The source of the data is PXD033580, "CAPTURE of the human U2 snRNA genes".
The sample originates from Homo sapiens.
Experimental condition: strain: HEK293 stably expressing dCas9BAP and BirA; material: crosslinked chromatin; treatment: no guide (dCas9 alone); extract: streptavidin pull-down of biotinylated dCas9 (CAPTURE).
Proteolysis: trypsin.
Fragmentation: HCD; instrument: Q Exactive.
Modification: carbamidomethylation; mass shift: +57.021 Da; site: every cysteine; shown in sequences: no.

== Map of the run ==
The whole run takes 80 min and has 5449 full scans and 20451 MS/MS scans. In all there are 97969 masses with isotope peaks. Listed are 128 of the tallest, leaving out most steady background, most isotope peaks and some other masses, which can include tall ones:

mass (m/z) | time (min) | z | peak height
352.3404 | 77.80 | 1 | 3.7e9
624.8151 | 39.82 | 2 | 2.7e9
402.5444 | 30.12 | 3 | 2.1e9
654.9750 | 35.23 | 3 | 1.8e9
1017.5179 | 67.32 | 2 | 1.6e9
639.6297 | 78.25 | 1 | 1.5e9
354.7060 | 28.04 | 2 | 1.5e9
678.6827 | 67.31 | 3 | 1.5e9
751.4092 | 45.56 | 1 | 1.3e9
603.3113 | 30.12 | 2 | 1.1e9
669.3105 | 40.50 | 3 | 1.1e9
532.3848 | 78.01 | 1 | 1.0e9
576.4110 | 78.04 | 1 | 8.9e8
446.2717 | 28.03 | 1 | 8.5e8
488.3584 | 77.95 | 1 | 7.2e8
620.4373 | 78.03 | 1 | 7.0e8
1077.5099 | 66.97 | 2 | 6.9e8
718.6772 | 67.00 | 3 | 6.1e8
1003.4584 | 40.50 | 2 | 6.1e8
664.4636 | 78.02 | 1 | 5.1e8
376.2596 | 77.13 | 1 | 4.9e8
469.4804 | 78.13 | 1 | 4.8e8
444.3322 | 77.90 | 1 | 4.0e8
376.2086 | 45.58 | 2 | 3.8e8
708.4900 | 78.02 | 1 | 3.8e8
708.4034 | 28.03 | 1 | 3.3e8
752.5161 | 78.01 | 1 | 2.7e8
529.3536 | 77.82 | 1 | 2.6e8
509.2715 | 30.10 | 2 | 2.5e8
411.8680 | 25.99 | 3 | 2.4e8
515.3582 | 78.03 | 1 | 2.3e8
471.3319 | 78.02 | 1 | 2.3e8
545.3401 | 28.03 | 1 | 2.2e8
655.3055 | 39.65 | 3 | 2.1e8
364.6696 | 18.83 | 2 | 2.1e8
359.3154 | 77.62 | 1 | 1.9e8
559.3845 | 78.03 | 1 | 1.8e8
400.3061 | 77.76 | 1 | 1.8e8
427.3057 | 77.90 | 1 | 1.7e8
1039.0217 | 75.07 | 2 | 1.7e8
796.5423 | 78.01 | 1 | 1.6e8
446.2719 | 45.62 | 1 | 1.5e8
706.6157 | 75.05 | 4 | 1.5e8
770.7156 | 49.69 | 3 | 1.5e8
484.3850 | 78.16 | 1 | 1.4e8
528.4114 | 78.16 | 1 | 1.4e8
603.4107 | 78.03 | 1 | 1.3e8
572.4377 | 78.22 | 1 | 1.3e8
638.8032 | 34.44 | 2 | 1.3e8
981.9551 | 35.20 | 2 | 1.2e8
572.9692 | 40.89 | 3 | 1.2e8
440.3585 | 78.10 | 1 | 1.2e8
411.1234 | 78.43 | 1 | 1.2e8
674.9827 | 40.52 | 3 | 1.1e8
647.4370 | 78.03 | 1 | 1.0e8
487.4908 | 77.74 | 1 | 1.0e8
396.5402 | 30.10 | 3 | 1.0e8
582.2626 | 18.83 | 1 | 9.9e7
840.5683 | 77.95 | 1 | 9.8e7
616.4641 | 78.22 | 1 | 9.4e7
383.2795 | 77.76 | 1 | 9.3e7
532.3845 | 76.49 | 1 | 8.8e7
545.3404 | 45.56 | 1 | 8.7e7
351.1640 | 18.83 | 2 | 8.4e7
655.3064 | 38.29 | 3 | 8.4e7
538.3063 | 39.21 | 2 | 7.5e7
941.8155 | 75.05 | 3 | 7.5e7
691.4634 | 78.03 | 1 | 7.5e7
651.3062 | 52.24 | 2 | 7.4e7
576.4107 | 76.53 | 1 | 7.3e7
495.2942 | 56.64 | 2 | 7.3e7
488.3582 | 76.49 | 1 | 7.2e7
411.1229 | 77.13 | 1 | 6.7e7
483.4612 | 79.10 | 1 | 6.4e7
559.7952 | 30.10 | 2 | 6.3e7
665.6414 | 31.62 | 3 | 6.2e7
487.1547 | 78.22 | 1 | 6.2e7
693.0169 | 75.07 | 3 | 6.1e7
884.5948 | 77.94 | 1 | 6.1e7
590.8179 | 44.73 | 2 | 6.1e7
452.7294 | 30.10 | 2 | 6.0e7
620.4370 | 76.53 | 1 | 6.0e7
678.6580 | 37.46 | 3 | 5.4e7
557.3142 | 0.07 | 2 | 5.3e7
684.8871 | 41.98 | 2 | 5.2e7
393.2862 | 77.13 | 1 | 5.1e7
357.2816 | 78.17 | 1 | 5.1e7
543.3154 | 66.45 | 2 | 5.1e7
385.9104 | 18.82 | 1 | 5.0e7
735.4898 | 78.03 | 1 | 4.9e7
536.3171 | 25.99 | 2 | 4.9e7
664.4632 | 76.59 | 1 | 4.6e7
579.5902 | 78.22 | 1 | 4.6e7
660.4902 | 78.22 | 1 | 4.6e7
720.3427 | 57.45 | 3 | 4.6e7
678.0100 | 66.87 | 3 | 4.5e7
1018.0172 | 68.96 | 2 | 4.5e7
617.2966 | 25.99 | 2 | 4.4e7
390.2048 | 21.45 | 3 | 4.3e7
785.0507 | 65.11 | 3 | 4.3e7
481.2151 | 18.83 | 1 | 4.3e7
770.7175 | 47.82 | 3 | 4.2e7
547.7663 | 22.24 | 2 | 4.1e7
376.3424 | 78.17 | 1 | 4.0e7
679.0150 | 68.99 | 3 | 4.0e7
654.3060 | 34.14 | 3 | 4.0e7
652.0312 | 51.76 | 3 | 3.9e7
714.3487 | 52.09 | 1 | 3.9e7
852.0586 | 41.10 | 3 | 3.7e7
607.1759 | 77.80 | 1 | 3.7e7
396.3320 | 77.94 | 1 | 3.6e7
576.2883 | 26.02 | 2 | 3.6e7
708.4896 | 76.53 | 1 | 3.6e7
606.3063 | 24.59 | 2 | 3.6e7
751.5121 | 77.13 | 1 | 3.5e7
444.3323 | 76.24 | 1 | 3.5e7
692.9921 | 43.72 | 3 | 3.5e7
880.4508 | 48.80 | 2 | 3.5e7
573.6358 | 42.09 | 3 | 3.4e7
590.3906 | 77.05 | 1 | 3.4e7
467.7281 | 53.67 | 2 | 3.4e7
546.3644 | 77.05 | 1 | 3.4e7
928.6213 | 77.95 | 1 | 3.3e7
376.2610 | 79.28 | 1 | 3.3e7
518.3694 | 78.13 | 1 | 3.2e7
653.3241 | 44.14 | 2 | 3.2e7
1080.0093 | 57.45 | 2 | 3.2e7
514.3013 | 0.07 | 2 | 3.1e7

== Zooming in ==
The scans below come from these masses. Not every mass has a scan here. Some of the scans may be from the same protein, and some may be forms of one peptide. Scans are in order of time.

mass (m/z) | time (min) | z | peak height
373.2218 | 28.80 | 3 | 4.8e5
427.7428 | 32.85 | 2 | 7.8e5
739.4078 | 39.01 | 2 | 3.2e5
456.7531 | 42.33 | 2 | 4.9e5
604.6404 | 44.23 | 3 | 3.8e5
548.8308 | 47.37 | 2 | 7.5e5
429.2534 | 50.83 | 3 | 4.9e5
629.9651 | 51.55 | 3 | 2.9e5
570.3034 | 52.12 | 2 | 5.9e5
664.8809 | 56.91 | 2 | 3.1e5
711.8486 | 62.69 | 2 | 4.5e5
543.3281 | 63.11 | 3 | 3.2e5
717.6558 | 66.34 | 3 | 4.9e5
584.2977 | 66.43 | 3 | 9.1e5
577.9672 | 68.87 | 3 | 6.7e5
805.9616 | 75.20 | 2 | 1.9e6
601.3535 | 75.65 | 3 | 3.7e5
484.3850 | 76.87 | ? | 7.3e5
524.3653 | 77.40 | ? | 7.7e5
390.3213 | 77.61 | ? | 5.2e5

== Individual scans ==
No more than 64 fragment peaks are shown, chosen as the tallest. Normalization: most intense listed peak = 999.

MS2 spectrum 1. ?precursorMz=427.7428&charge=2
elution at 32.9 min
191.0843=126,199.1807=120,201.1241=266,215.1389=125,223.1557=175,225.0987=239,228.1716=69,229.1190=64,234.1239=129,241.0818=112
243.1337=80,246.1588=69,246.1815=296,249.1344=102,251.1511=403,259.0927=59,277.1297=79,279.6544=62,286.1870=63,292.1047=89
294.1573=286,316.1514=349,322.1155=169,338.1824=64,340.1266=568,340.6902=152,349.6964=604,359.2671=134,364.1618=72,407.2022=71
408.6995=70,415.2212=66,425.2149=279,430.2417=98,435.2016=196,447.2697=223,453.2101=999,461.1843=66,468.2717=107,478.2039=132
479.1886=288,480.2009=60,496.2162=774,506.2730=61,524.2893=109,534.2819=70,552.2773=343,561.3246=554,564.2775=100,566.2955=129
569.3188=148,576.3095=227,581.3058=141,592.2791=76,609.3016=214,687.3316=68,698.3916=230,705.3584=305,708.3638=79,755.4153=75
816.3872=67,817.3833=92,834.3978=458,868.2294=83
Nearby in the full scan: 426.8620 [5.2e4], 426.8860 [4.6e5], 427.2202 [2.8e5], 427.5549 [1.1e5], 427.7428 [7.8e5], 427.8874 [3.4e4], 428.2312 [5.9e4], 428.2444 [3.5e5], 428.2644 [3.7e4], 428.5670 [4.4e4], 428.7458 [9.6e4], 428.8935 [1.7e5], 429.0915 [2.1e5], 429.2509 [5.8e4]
Annotation:
y2	246.18
y3	359.27
y5	561.32
y6	698.39
y6++	349.70
b2	294.16
b4	496.22
b5	609.30
b6	708.36
y2-H2O	228.17
y6-H2O++	340.69
b4-H2O	478.20
a5	581.31
int. SDI	316.15
int. HSD-H2O	322.12
int. HSD	340.13
int. SDIV	415.22
int. HSDI	453.21
Best hit: (carb)-IHSDIVK (prob. 85%); or anything else (prob. 15%)
From: Glycogen phosphorylase, liver form (PYGL, P06737)

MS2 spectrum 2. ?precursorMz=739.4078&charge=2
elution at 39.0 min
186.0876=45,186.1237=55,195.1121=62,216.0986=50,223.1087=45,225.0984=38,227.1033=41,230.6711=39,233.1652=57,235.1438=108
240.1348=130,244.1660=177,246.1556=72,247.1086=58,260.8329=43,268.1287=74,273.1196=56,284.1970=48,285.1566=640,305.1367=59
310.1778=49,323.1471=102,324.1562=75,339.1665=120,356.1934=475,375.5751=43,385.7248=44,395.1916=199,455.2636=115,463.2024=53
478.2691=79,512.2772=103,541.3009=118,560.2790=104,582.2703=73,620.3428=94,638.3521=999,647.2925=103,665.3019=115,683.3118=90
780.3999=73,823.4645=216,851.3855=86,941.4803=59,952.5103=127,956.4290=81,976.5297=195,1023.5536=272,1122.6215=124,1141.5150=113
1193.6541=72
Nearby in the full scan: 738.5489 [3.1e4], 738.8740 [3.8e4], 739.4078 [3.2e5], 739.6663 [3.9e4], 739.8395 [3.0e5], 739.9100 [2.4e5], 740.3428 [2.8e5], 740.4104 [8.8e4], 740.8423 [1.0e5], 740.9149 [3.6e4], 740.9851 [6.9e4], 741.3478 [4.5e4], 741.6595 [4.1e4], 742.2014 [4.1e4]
Annotation:
y2	244.17
y5	541.30
y6	638.35
y8	823.46
y9	952.51
y10	1023.55
y10++	512.28
y11	1122.62
y12	1193.65
b2	285.16
b3	356.19
b4	455.26
y6-H2O	620.34
b2-NH3	268.13
b3-NH3	339.17
int. GK	186.12
int. PP	195.11
int. PE	227.10
int. LAV	284.20
int. PPE	324.16
int. PPEA	395.19
Best hit: (carb)-QLAVAEGKPPEAPK (prob. 85%); or anything else (prob. 15%)
From: Methionine--tRNA ligase, cytoplasmic (MARS1, P56192)

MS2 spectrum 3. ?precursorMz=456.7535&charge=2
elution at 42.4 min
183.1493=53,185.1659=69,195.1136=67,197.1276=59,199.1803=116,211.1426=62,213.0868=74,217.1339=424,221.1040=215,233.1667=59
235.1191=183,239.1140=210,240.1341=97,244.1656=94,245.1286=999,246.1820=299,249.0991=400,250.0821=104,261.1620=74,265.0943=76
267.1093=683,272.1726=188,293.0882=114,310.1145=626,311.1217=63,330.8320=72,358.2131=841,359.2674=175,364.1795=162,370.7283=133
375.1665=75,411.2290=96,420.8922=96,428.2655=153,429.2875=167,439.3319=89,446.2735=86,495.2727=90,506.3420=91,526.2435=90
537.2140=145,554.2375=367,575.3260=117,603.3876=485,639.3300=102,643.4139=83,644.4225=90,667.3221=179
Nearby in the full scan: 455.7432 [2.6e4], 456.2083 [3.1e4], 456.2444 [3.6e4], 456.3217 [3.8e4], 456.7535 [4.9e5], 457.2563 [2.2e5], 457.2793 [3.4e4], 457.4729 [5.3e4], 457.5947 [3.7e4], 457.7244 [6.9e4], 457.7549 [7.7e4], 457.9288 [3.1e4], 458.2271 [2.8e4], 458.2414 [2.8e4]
Annotation:
y2	246.18
y3	359.27
y5	603.39
y6++	370.73
b2	310.11
b4	554.24
b5	667.32
a4	526.24
a5	639.33
int. PFL	358.21
int. HPFL	495.27
Best hit: (carb)-EHPFLVK (prob. 70%); or anything else (prob. 30%)
From: DNA-dependent protein kinase catalytic subunit (PRKDC, P78527), if the peptide is right

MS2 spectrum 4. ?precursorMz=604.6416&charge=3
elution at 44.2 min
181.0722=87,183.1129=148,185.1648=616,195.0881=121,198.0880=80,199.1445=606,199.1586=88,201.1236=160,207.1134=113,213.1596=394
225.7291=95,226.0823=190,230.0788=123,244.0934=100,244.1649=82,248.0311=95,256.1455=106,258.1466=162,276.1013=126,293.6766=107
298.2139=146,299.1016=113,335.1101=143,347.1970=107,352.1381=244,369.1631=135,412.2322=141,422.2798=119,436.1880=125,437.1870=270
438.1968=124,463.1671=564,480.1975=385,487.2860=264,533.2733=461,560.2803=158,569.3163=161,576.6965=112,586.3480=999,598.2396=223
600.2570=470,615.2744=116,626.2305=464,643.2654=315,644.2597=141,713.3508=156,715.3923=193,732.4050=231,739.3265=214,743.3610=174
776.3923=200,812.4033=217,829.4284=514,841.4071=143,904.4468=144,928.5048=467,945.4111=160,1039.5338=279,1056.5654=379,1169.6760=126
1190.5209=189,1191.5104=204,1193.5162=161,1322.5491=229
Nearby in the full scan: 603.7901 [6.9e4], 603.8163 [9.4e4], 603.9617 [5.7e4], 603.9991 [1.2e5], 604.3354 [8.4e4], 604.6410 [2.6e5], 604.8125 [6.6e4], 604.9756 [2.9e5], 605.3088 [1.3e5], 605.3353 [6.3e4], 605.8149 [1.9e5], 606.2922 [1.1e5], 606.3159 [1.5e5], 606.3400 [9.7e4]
Annotation:
y4	586.35
y4++	293.68
y5	715.39
y6	829.43
y7	928.50
y8	1056.57
b1	181.07
b3	352.14
b4	480.20
b5	643.27
y4-NH3	569.32
y6-NH3	812.40
y8-NH3	1039.53
b3-NH3	335.11
b4-NH3	463.17
b5-NH3	626.23
b6-NH3	739.33
int. QYIQ	533.27
Best hit: (carb)-HGNQYIQVNEPWKR (prob. 85%); or anything else (prob. 15%)
From: Methionine--tRNA ligase, cytoplasmic (MARS1, P56192)

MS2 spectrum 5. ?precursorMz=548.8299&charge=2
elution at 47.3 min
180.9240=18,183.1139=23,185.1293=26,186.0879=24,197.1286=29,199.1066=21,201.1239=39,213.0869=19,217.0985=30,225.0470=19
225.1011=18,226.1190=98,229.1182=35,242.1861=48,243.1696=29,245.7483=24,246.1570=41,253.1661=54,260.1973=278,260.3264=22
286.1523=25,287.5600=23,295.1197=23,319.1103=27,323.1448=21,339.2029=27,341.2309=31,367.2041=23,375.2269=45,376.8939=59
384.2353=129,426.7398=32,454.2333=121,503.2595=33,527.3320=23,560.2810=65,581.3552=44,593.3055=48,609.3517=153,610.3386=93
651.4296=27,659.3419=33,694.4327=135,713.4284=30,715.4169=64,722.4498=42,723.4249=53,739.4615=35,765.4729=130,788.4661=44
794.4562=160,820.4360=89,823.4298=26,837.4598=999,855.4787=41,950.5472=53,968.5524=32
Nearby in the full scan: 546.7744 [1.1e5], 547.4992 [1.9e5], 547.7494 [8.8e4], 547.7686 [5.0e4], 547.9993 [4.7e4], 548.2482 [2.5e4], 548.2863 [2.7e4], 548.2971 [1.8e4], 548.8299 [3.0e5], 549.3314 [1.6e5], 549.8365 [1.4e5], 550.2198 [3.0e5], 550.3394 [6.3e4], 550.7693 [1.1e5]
Annotation:
y2	260.20
y3	375.23
y6	713.43
b3	384.24
b5	609.35
b7	837.46
b8	950.55
y2-H2O	242.19
y2-NH3	243.17
b3-NH3	367.20
b7-NH3	820.44
a5	581.36
int. ID-CO	201.12
int. PQ	226.12
int. ID	229.12
int. PQI	339.20
int. PQID	454.23
Best hit: (carb)-AIRPQIDLK (prob. 80%); or anything else (prob. 20%)
From: DNA-dependent protein kinase catalytic subunit (PRKDC, P78527), if the peptide is right

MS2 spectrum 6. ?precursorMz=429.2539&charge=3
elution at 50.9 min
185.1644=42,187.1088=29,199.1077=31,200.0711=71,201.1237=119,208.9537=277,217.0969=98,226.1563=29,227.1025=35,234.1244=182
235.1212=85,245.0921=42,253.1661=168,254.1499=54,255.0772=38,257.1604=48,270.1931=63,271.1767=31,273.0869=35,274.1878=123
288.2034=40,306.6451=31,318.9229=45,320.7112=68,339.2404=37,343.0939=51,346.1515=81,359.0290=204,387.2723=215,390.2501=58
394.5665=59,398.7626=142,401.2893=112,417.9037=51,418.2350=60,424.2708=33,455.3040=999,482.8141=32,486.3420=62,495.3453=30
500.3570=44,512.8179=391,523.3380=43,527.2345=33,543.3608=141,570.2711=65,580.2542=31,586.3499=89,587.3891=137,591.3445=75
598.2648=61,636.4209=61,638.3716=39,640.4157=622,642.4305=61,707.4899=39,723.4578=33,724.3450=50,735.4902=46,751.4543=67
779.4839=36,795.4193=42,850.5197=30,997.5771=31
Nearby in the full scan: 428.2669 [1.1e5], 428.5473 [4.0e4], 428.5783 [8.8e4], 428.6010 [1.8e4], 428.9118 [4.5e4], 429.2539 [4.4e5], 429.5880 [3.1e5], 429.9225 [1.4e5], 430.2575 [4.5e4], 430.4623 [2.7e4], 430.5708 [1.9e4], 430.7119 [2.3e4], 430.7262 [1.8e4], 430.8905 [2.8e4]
Annotation:
y2	274.19
y3	387.27
y4	486.34
y5	543.36
y6	640.42
y6++	320.71
y7++	398.76
y8++	455.30
y9++	512.82
y10++	586.35
y2-NH3	257.16
y7-NH3	779.48
y7-NH3++	390.25
b2-NH3	245.09
a2	234.12
int. PGV	254.15
int. LR	270.19
int. LRPG	424.27
Best hit: NFDLRPGVIVR (prob. 99%)
From: S-adenosylmethionine synthase isoform type-2 (MAT2A, P31153) (or a close relative)

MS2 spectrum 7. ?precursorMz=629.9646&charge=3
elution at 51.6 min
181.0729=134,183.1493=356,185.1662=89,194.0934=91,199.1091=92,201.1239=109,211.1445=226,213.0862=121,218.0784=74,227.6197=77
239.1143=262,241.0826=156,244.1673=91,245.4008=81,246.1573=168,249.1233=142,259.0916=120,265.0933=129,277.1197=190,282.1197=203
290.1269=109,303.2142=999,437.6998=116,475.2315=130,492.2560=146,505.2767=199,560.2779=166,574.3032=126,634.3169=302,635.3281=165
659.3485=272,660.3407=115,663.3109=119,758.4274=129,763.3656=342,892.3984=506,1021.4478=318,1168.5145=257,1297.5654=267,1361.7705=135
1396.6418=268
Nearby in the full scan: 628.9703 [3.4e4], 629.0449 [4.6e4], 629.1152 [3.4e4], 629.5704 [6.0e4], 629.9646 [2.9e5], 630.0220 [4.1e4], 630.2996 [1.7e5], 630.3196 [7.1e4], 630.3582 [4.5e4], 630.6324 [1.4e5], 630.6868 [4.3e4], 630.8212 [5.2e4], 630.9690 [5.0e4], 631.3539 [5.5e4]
Annotation:
y2	303.21
y4	505.28
y5	634.32
y6	763.37
y7	892.40
y8	1021.45
y9	1168.51
y10	1297.57
y11	1396.64
b1	181.07
b2	282.12
b4	492.26
y7-H2O++	437.70
int. PL-CO	183.15
int. TP	199.11
int. PL	211.14
int. EE-H2O	241.08
int. EF-CO	249.12
int. EE	259.09
int. EF	277.12
Best hit: (carb)-HTPLVEFEEEESDKR (prob. 90%)
From: Methylcrotonoyl-CoA carboxylase subunit alpha, mitochondrial (MCCC1, Q96RQ3)

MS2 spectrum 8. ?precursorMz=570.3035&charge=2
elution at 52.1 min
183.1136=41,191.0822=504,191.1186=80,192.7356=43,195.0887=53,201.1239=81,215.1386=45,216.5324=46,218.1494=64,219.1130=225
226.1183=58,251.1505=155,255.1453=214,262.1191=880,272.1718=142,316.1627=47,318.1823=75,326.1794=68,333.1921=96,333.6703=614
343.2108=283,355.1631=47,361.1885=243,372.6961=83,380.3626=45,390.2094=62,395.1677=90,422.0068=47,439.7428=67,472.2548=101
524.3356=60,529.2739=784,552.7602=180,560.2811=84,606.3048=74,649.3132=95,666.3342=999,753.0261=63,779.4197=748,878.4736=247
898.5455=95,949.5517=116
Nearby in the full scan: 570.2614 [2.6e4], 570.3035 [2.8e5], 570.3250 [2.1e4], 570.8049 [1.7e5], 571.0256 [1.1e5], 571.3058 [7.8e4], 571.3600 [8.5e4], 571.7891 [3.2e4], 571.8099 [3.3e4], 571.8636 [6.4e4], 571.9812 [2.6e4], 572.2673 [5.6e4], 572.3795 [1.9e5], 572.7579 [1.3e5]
Annotation:
y2	272.17
y3	343.21
y4	472.25
y5	529.27
y6	666.33
y6++	333.67
y7	779.42
y7++	390.21
y8++	439.74
b1	191.08
b2	262.12
b3	361.19
y2-NH3	255.15
y3-NH3	326.18
y6-NH3	649.31
a3	333.19
int. HG	195.09
int. LH	251.15
int. GEAP	355.16
int. HGEA	395.17
Best hit: (carb)-FAVLHGEAPR (prob. 90%)
From: Eukaryotic translation initiation factor 3 subunit B (EIF3B, P55884)

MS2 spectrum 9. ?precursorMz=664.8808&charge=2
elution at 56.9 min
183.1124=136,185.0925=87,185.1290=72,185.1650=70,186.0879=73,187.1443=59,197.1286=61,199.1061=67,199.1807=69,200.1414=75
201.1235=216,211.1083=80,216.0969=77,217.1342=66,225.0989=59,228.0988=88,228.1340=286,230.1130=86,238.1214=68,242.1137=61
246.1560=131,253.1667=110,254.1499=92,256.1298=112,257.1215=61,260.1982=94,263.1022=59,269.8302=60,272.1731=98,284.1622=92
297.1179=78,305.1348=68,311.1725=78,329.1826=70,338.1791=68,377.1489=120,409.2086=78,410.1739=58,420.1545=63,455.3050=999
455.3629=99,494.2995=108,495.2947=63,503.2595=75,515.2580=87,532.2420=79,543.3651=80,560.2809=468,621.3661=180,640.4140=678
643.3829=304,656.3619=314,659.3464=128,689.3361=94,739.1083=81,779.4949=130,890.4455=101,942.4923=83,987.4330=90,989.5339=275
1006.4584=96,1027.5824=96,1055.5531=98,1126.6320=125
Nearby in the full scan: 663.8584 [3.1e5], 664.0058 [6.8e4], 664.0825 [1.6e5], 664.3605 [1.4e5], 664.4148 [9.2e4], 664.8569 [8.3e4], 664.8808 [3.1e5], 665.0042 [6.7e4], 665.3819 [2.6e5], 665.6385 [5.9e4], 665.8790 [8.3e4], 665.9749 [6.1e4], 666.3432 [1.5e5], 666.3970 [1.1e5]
Against scan 6, this peptide measures about 43.01 Da heavier. Shared peaks include that scan's y5, y6 and y8++.
Annotation:
y5	543.37
y6	640.41
y8++	455.31
b3	420.15
b5	689.34
b8	942.49
b9	1055.55
y7-NH3	779.49
prec-NH3++	656.36
int. PGV	254.15
Best hit: (carb)-NFDLRPGVIVR (prob. 65%); or anything else (prob. 35%)
From: S-adenosylmethionine synthase isoform type-2 (MAT2A, P31153) (or a close relative), if the peptide is right

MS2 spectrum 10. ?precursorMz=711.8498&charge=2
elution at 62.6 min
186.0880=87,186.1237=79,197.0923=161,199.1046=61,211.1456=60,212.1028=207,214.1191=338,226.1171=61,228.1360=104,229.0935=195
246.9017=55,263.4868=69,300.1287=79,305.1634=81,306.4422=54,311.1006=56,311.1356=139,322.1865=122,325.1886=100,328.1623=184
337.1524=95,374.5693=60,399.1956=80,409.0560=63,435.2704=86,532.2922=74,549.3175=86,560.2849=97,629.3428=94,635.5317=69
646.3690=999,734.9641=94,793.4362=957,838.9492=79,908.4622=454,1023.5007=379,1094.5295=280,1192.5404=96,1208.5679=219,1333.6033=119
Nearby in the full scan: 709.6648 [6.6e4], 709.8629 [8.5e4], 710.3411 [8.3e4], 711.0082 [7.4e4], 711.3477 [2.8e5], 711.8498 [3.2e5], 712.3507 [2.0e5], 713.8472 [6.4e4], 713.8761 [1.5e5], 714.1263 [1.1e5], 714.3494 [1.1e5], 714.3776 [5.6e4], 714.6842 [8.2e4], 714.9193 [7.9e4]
Annotation:
y2	322.19
y4	549.32
y5	646.37
y6	793.44
y10	1208.57
y2-NH3	305.16
y4-NH3	532.29
y5-NH3	629.34
y9-NH3	1094.53
b2-H2O	197.09
int. VQ	228.14
int. PVQ	325.19
Best hit: (ac)-TAPSCAFPVQFR (prob. 90%); or VNNADDFPNLFR isolated at M+1 (prob. 5%)
From: Dual specificity protein phosphatase 18 (DUSP18, Q8NEJ0)

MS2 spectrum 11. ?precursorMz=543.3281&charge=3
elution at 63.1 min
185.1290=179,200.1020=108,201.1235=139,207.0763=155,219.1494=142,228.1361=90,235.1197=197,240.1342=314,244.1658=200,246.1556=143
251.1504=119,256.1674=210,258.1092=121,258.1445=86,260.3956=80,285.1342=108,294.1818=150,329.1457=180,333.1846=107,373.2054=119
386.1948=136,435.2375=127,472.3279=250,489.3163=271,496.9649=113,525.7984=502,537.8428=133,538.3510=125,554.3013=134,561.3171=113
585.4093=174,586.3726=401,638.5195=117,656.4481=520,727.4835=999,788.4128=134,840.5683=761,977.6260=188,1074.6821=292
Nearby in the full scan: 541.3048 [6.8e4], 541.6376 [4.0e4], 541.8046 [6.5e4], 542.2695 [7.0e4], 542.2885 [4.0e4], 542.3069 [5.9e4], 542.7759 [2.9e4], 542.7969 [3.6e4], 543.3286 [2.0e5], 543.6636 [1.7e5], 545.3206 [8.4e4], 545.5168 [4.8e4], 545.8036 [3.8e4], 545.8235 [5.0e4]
Annotation:
y2	246.16
y4	472.33
y5	585.41
y6	656.45
y7	727.48
y8	840.57
y9	977.63
y9++	489.32
y10	1074.68
y10++	537.84
y11++	586.37
b2	200.10
b3	329.15
b5	554.30
b7	788.41
b7-NH3++	386.19
int. LA	185.13
int. PH	235.12
int. EK-H2O	240.13
int. HL	251.15
int. LAA	256.17
int. EK	258.14
Best hit: (carb)-GVEKPPHLAALILAR (prob. 90%)
From: N-acylneuraminate cytidylyltransferase (CMAS, Q8NFW8)

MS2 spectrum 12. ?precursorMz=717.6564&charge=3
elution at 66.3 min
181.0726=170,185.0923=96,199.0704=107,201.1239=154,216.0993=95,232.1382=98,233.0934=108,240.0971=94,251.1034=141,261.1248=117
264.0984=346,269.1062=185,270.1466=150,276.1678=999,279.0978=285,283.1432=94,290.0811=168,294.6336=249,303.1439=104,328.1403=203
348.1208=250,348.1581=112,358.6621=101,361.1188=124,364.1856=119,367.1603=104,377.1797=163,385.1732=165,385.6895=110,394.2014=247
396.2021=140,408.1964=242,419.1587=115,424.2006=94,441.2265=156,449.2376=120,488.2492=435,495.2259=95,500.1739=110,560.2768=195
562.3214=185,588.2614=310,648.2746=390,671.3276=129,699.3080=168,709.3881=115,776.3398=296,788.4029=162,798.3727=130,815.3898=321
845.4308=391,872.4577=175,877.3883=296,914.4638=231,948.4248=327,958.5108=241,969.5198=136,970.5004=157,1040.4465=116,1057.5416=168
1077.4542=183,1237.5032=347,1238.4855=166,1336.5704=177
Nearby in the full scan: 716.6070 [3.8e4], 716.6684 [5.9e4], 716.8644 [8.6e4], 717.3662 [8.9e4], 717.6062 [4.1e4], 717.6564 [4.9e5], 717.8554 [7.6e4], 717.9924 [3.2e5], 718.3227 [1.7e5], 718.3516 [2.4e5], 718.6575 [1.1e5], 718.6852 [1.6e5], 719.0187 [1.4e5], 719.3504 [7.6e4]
Annotation:
y2	276.17
y4	488.25
y5	648.27
y6	776.34
y7	877.39
y8	948.42
y9	1077.45
y10	1237.50
y11	1336.57
b1	181.07
b2	328.14
b3	441.23
b4	588.26
b4++	294.63
b5++	358.66
b6	815.39
b6++	408.20
b7	914.46
b6-NH3	798.37
int. CE	290.08
int. CEA	361.12
Best hit: (carb)-HFIM(ox)QVVCEATQCPDTR (prob. 90%)
From: Importin subunit beta-1 (KPNB1, Q14974)

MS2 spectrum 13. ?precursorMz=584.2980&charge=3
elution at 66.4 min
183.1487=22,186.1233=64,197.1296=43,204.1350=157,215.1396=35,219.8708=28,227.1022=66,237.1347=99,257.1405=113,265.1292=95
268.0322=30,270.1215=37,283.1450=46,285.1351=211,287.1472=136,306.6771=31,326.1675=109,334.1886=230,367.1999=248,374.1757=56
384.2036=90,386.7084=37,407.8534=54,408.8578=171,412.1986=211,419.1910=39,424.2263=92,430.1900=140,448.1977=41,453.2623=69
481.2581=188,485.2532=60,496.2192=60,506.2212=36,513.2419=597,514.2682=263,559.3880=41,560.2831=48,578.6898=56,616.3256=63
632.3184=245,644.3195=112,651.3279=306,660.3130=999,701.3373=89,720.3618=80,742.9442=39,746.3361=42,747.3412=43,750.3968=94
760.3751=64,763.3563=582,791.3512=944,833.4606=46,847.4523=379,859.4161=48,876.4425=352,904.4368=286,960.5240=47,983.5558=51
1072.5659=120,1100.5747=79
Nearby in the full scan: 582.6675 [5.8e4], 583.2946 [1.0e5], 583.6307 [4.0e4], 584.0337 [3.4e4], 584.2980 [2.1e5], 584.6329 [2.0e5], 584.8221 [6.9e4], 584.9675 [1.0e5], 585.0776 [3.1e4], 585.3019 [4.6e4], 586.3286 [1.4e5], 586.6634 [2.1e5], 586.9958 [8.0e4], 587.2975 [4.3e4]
Annotation:
y2	204.14
y3	367.20
y4	514.27
y5	651.33
y5++	326.17
y6	750.40
y7	847.45
y7++	424.23
y8	960.52
b2	287.15
b3	384.20
b4	513.24
b5	660.31
b6	791.35
b7	904.44
y2-H2O	186.12
b2-NH3	270.12
b4-NH3	496.22
a5	632.32
a6	763.36
a7	876.44
int. PV	197.13
int. PE	227.10
int. VH	237.13
int. HF-CO	257.14
int. HF	285.14
int. PVH	334.19
int. PEF	374.18
int. HFY	448.20
int. PVHF	481.26
int. PVHFY	644.32
Best hit: (carb)-SRPEFMLPVHFYGK (prob. 90%)
From: Glycogen phosphorylase, liver form (PYGL, P06737)

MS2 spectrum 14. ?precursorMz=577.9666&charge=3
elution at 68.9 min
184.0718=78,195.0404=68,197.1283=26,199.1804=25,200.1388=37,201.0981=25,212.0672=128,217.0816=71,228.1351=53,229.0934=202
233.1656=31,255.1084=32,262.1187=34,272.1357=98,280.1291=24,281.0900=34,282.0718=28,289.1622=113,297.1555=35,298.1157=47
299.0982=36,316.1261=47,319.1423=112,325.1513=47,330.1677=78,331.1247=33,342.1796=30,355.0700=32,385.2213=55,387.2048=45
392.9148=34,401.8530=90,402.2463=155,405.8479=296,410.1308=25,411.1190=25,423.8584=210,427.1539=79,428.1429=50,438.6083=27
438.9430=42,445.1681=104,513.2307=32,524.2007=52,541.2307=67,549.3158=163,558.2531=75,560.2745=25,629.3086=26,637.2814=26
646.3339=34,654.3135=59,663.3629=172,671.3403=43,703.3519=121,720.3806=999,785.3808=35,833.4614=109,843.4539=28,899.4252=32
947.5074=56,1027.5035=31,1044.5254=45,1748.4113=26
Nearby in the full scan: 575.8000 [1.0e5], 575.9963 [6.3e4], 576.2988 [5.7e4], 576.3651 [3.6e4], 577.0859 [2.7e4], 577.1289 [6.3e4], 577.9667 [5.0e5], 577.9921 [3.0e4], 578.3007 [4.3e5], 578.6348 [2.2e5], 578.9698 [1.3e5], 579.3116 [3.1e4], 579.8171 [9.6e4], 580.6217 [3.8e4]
Annotation:
y2	289.16
y3	402.25
y4	549.32
y5	663.36
y6	720.38
y7	833.46
y8	947.51
b2	229.09
b3	316.13
b4	445.17
b5	558.25
b6	671.34
b7	785.38
b8	899.43
y2-NH3	272.14
y3-NH3	385.22
y5-NH3	646.33
y6-NH3	703.35
y9-NH3	1044.53
b2-NH3	212.07
b3-H2O	298.12
b3-NH3	299.10
b4-H2O	427.15
b4-NH3	428.14
b5-NH3	541.23
b6-NH3	654.31
a2	201.10
int. LN-CO	200.14
int. SE	217.08
int. LN	228.14
int. NF	262.12
int. GNF	319.14
int. SEL	330.17
int. NSE	331.12
int. LNN	342.18
Best hit: NNSELLNNLGNFINR (prob. 99%)
From: Methionine--tRNA ligase, cytoplasmic (MARS1, P56192)

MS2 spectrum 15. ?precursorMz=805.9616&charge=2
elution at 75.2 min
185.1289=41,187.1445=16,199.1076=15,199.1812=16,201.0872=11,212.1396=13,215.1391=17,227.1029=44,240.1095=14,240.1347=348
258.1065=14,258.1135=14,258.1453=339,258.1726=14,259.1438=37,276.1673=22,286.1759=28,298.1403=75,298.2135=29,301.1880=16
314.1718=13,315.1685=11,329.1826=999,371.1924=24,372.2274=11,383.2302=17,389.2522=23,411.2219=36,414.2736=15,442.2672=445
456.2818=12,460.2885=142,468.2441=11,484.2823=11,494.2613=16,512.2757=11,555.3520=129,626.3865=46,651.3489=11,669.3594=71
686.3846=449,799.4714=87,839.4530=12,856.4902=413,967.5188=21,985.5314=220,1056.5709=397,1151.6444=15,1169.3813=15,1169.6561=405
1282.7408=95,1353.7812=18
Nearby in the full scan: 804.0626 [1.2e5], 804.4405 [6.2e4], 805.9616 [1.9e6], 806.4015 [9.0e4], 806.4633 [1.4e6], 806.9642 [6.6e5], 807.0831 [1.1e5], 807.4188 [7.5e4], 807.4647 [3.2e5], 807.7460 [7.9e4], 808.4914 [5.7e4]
Annotation:
y2	276.17
y3	389.25
y4	460.29
y6	686.38
y7	799.47
y8	856.49
y9	985.53
y10	1056.57
y11	1169.66
y12	1282.74
y13	1353.78
b2	258.15
b3	329.18
b4	442.27
b5	555.35
b6	626.39
y2-NH3	259.14
y3-NH3	372.23
y6-NH3	669.36
y9-H2O	967.52
b2-H2O	240.13
a3	301.19
a4	414.27
int. IA	185.13
int. LT-CO	187.14
int. PE-CO	199.11
int. AE	201.09
int. LT	215.14
int. PE	227.10
int. ALT	286.18
int. PEA	298.14
int. IAI	298.21
int. IAE	314.17
int. IAEG	371.19
int. IPEA	411.22
int. PEALT	512.28
Best hit: (carb)-TIAIIAEGIPEALTR (prob. 90%)
From: ATP-citrate synthase (ACLY, P53396)

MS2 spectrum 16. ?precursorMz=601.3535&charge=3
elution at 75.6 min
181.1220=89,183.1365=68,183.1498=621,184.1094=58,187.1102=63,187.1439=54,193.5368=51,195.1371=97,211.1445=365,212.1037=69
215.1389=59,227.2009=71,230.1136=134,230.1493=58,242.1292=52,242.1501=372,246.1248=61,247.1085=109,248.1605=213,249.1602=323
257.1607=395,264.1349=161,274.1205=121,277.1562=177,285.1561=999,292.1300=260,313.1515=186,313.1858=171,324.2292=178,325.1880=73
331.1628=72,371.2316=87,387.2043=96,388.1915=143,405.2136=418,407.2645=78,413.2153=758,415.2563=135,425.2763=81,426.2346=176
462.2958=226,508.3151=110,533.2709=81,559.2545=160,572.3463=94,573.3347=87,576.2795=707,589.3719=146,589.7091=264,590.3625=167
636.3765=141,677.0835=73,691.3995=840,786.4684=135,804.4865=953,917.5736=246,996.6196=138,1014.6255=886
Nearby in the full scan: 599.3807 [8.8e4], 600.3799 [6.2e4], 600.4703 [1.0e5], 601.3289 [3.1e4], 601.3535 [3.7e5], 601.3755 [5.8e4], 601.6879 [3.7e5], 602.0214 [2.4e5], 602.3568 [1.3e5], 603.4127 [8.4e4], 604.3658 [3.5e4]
Annotation:
y2	248.16
y4	462.30
y5	590.36
y6	691.40
y7	804.49
y8	917.57
y9	1014.63
b3	285.16
b4	413.22
b5	576.28
y2-H2O	230.15
y5-H2O	572.35
y5-NH3	573.33
y7-H2O	786.47
y9-H2O	996.62
b5-NH3	559.25
a3	257.16
int. PI-CO	183.15
int. LT-CO	187.14
int. PI	211.14
int. TQ-H2O	212.10
int. LT	215.14
int. TQ	230.11
int. LQ	242.15
int. YL-CO	249.16
int. QY-CO	264.13
int. YL	277.16
int. QY	292.13
int. TQT-H2O	313.15
int. ALQ	313.19
int. PIL	324.23
int. TQT	331.16
int. LQY	405.21
int. PILT	425.28
Best hit: (carb)-GALQYLVPILTQTLTK (prob. 90%)
From: Importin subunit beta-1 (KPNB1, Q14974)

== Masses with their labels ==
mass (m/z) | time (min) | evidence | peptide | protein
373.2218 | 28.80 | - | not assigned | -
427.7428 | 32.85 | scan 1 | (carb)-IHSDIVK | PYGL
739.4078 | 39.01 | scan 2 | (carb)-QLAVAEGKPPEAPK | MARS1
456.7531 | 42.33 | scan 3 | (carb)-EHPFLVK (uncertain) | PRKDC, if the peptide is right
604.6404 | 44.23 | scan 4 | (carb)-HGNQYIQVNEPWKR | MARS1
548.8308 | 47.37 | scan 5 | (carb)-AIRPQIDLK (uncertain) | PRKDC, if the peptide is right
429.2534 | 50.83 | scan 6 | NFDLRPGVIVR | MAT2A (or a close relative)
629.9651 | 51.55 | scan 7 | (carb)-HTPLVEFEEEESDKR | MCCC1
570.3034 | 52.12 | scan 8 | (carb)-FAVLHGEAPR | EIF3B
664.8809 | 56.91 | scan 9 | (carb)-NFDLRPGVIVR (uncertain) | MAT2A (or a close relative), if the peptide is right
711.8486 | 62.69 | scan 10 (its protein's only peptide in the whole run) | (ac)-TAPSCAFPVQFR | DUSP18 (rests on one peptide)
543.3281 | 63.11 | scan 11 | (carb)-GVEKPPHLAALILAR | CMAS
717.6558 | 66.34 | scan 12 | (carb)-HFIM(ox)QVVCEATQCPDTR | KPNB1
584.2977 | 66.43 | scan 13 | (carb)-SRPEFMLPVHFYGK | PYGL
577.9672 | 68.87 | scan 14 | NNSELLNNLGNFINR | MARS1
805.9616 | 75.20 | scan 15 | (carb)-TIAIIAEGIPEALTR | ACLY
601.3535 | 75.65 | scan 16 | (carb)-GALQYLVPILTQTLTK | KPNB1
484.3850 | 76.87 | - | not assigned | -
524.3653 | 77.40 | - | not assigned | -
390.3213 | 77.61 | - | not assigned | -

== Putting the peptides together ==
- Scans 1 and 13: 2 peptides of Glycogen phosphorylase, liver form (PYGL, P06737). These scans cover residues 193-206 and 459-465 of its 847 residues.
- Scans 2, 4 and 14: 3 peptides of Methionine--tRNA ligase, cytoplasmic (MARS1, P56192). These scans cover residues 642-656, 714-727 and 882-895 of its 900 residues.
- Scans 12 and 16: 2 peptides of Importin subunit beta-1 (KPNB1, Q14974). These scans cover residues 216-232 and 317-332 of its 876 residues.